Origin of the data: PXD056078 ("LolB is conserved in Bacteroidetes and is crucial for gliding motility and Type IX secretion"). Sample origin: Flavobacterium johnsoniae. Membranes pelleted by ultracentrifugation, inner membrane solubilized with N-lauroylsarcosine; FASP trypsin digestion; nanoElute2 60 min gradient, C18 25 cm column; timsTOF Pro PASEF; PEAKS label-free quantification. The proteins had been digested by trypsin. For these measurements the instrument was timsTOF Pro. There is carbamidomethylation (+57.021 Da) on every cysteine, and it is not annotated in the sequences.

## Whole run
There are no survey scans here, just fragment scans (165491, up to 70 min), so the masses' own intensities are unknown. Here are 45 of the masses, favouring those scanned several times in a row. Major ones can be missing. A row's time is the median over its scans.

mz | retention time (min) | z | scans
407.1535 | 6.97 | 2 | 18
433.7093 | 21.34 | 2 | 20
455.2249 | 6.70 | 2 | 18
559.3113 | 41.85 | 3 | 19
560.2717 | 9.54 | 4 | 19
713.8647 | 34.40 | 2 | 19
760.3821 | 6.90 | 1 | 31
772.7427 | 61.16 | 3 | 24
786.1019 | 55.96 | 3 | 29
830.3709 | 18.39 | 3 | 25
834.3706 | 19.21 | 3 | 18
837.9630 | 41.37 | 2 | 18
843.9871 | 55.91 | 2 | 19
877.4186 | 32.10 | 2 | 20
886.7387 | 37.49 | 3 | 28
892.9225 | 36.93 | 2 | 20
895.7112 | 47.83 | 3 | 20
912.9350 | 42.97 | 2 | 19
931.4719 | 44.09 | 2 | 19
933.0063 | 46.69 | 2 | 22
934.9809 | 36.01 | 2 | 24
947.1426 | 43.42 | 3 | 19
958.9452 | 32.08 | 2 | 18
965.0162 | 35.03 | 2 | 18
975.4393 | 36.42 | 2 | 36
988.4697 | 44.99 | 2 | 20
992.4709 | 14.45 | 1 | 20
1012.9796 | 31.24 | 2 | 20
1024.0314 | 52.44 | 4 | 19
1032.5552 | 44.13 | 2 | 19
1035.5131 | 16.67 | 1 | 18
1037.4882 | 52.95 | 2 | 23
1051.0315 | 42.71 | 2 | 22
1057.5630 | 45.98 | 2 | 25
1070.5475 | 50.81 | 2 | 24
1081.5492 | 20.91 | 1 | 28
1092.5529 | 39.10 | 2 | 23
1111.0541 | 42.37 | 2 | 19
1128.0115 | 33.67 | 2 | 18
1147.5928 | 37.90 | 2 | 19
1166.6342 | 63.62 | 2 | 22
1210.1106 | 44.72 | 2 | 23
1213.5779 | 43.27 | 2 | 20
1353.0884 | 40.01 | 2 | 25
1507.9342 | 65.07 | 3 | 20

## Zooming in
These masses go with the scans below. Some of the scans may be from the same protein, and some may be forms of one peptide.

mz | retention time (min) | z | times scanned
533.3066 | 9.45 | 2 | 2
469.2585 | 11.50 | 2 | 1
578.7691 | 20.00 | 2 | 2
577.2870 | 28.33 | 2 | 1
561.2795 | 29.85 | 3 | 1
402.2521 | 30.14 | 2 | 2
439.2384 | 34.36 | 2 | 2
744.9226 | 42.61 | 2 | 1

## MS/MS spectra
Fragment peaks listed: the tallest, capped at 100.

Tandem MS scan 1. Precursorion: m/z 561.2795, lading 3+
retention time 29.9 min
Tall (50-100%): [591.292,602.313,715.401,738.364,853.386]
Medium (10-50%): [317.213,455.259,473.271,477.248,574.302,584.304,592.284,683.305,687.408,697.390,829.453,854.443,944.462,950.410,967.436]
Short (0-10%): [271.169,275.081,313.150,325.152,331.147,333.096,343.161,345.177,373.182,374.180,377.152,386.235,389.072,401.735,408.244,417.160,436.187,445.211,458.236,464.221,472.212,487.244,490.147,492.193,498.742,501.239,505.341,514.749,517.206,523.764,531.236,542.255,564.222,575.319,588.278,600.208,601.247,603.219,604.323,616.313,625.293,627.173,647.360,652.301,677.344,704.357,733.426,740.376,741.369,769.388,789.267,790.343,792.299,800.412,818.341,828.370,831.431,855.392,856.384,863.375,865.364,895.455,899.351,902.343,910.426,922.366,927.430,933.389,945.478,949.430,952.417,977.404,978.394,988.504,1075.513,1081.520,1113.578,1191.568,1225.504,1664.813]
What each peak is: 317.213 (y3 +GLK) | 477.248 (y4 +C) | 591.292 (y5 +N) | 738.364 (y6 +F) | 853.386 (y7 +D) | 967.436 (y8 +N) | 473.271 (b5) | 602.313 (b6 +E) | 715.401 (b7 +L) | 829.453 (b8 +N) | 944.462 (b9 +D) | 683.305 (b12++ +FNC) | 949.430 (y8-H2O) | 950.410 (y8-NH3) | 1191.568 (y10-H2O) | 455.259 (b5-H2O) | 584.304 (b6-H2O) | 697.390 (b7-H2O) | 927.430 (b9-NH3) | 464.221 (b9-NH3++) | 275.081 (internal NC) | 343.161 (internal LND) | 345.177 (internal TSGV)
Top hit: KTSGVELNDFNCGLK (prob. 99%)
From: Glycosyltransferase involved in cell wall bisynthesis (SAMN05444388_10392, A0A1M7DXB8)

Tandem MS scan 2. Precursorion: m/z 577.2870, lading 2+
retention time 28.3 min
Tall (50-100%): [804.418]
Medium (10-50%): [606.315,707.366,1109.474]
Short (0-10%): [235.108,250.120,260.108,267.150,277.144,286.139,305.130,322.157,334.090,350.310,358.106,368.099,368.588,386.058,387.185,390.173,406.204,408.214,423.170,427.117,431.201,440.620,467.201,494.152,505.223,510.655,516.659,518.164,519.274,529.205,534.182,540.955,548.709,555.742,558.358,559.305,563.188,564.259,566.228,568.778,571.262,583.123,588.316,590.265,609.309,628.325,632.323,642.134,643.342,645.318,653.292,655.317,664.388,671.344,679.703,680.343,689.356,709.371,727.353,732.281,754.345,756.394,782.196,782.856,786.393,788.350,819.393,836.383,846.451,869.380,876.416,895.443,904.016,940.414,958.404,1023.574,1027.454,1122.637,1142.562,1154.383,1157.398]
What each peak is: 406.204 (y4) | 606.315 (y6 +SI) | 707.366 (y7 +T) | 804.418 (y8 +P) | 588.316 (y6-H2O) | 689.356 (y7-H2O) | 322.157 (a2) | 568.778 (precursor-NH3++) | 286.139 (internal PTS)
Top hit: WYPTSISGSR (prob. 90%)
From: Hypothetical lipoprotein (Fjoh_3948, A5FCW7)

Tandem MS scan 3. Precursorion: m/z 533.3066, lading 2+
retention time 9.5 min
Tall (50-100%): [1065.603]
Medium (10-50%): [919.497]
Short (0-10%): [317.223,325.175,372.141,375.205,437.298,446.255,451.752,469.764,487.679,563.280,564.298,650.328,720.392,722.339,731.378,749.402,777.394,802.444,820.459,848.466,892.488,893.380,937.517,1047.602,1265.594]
What each peak is: 317.223 (y3 +VAK) | 937.517 (y8) | 650.328 (b5) | 749.402 (b6 +V) | 375.205 (b6++) | 848.466 (b7 +V) | 919.497 (b8 +A) | 731.378 (b6-H2O) | 451.752 (b8-NH3++)
Top hit: KRYDSVVAK (prob. 99%)
From: Glycosyltransferase involved in cell wall bisynthesis (SAMN05444388_10392, A0A1M7DXB8)

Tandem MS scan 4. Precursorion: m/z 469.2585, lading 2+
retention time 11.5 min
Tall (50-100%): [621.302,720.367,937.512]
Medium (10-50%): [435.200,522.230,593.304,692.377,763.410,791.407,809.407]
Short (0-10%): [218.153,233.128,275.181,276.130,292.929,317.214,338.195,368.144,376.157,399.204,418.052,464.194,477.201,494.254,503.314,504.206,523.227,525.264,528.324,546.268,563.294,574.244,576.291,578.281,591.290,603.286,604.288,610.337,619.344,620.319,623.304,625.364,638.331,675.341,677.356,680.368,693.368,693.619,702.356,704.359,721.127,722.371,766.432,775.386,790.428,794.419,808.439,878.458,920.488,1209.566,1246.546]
Against scan 3, the neutral mass is about 128.10 Da lighter. The peaks in common include scan 3's y3. Moved by the same mass: scan 3's b5 to 522.230 (b4 here), b6 to 621.302 (b5 here), b7 to 720.367 (b6 here), b8 to 791.407 (b7 here).
What each peak is: 218.153 (y2 +AK) | 317.214 (y3 +V) | 503.314 (y5 +SV) | 435.200 (b3 +RYD) | 522.230 (b4 +S) | 621.302 (b5 +V) | 720.367 (b6 +V) | 791.407 (b7 +A) | 763.410 (y7-H2O) | 603.286 (b5-H2O) | 702.356 (b6-H2O) | 593.304 (a5) | 692.377 (a6) | 937.512 (precursor)
Top hit: RYDSVVAK (prob. 95%)
From: Glycosyltransferase involved in cell wall bisynthesis (SAMN05444388_10392, A0A1M7DXB8)

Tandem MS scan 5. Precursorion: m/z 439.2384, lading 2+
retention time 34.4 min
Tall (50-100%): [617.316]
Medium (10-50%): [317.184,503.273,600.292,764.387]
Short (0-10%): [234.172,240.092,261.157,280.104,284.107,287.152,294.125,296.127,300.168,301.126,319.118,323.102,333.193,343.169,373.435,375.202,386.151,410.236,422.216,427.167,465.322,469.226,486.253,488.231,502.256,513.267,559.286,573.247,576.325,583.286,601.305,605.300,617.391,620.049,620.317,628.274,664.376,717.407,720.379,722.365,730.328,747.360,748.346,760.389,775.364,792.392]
What each peak is: 503.273 (y4) | 617.316 (y5 +N) | 764.387 (y6 +F) | 261.157 (b2 +LF) | 375.202 (b3 +N) | 300.168 (y3-NH3) | 486.253 (y4-NH3) | 600.292 (y5-NH3) | 747.360 (y6-NH3)
Top hit: LFNWAAR (prob. 30%)
From: Glycosyltransferase involved in cell wall bisynthesis (SAMN05444388_10392, A0A1M7DXB8), if the peptide is right

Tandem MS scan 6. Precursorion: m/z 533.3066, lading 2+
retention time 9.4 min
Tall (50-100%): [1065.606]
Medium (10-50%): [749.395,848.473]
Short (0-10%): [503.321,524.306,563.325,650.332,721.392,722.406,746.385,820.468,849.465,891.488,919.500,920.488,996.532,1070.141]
The same precursor as scan 3 and at about the same time. Shared peaks include scan 3's b5, b6, b7 and b8.
What each peak is: 503.321 (y5) | 650.332 (b5) | 749.395 (b6 +V) | 848.473 (b7 +V) | 919.500 (b8 +A) | 920.488 (y8-NH3) | 820.468 (a7) | 524.306 (precursor-H2O++) | 1065.606 (precursor)
Top hit: KRYDSVVAK (prob. 99%)
From: Glycosyltransferase involved in cell wall bisynthesis (SAMN05444388_10392, A0A1M7DXB8)

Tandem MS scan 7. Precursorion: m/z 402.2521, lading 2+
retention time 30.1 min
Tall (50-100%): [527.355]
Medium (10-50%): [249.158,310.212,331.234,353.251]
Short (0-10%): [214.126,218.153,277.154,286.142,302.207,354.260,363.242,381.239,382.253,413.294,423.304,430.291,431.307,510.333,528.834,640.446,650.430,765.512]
What each peak is: 218.153 (y2 +AK) | 331.234 (y3 +L) | 527.355 (y5 +PV) | 640.446 (y6 +I) | 277.154 (b2 +YI) | 510.333 (y5-NH3) | 249.158 (a2) | 310.212 (internal IPV)
Top hit: YIPVLAK (prob. 95%)
From: Glycosyltransferase involved in cell wall bisynthesis (SAMN05444388_10392, A0A1M7DXB8)

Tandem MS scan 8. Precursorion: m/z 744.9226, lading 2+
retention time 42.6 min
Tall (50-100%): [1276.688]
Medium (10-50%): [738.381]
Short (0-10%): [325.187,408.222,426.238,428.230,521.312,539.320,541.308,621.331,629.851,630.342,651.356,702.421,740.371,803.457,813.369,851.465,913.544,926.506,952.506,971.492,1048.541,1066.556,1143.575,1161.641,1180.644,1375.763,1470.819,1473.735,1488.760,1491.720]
What each peak is: 651.356 (y6) | 738.381 (y7 +S) | 851.465 (y8 +I) | 426.238 (y8++) | 952.506 (y9 +T) | 1066.556 (y10 +N) | 1276.688 (y12 +PL) | 1375.763 (y13 +V) | 1048.541 (y10-H2O) | 1161.641 (y11-H2O) | 629.851 (y12-H2O++) | 630.342 (y12-NH3++) | 325.187 (internal PLN) | 539.320 (internal PLNTI)
Top hit: LVPLNTISFTNAAK (prob. 99%)
From: Hypothetical lipoprotein (Fjoh_3948, A5FCW7)

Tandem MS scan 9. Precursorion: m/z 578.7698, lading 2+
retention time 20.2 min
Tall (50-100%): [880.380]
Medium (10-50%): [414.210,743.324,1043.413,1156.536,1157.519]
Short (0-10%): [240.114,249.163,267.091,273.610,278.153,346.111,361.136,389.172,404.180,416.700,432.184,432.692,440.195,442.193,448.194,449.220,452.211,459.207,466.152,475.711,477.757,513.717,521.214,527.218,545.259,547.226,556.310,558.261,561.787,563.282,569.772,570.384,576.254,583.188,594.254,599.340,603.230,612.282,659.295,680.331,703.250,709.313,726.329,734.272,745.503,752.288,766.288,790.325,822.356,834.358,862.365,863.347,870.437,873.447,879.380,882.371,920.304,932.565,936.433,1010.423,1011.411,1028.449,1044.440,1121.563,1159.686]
What each peak is: 278.153 (y2 +MK) | 449.220 (y4 +NG) | 612.282 (y5 +Y) | 743.324 (y6 +M) | 880.380 (y7 +H) | 414.210 (b3 +LYH) | 545.259 (b4 +M) | 822.356 (b6 +YN) | 879.380 (b7 +G) | 440.195 (b7++) | 1010.423 (b8 +M) | 432.184 (y4-NH3) | 863.347 (y7-NH3) | 513.717 (y8-NH3++) | 862.365 (b7-NH3) | 249.163 (a2) | 569.772 (precursor-H2O++) | 1156.536 (precursor)
Top hit: LYHMYNGMK (prob. 99%)
From: Glycosyltransferase involved in cell wall bisynthesis (SAMN05444388_10392, A0A1M7DXB8)

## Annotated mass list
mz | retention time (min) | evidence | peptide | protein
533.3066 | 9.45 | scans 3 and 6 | KRYDSVVAK | Glycosyltransferase involved in cell wall bisynthesis (A0A1M7DXB8)
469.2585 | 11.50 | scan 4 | RYDSVVAK | Glycosyltransferase involved in cell wall bisynthesis (A0A1M7DXB8)
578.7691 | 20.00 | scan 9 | LYHMYNGMK | Glycosyltransferase involved in cell wall bisynthesis (A0A1M7DXB8)
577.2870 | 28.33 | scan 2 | WYPTSISGSR | Hypothetical lipoprotein (A5FCW7)
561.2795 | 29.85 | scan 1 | KTSGVELNDFNCGLK | Glycosyltransferase involved in cell wall bisynthesis (A0A1M7DXB8)
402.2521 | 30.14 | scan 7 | YIPVLAK | Glycosyltransferase involved in cell wall bisynthesis (A0A1M7DXB8)
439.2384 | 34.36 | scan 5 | LFNWAAR (only a guess) | Glycosyltransferase involved in cell wall bisynthesis (A0A1M7DXB8), if the peptide is right
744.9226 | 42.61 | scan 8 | LVPLNTISFTNAAK | Hypothetical lipoprotein (A5FCW7)

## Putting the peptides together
- Scans 1, 3, 4, 6, 7 and 9: 5 peptides of Glycosyltransferase involved in cell wall bisynthesis (SAMN05444388_10392, A0A1M7DXB8). These scans cover residues 123-131, 144-158, 177-183 and 259-267 of its 318 residues. Scan 5 may belong here too.
- Scans 2 and 8: 2 peptides of Hypothetical lipoprotein (Fjoh_3948, A5FCW7). These scans cover residues 157-170 and 202-211 of its 230 residues.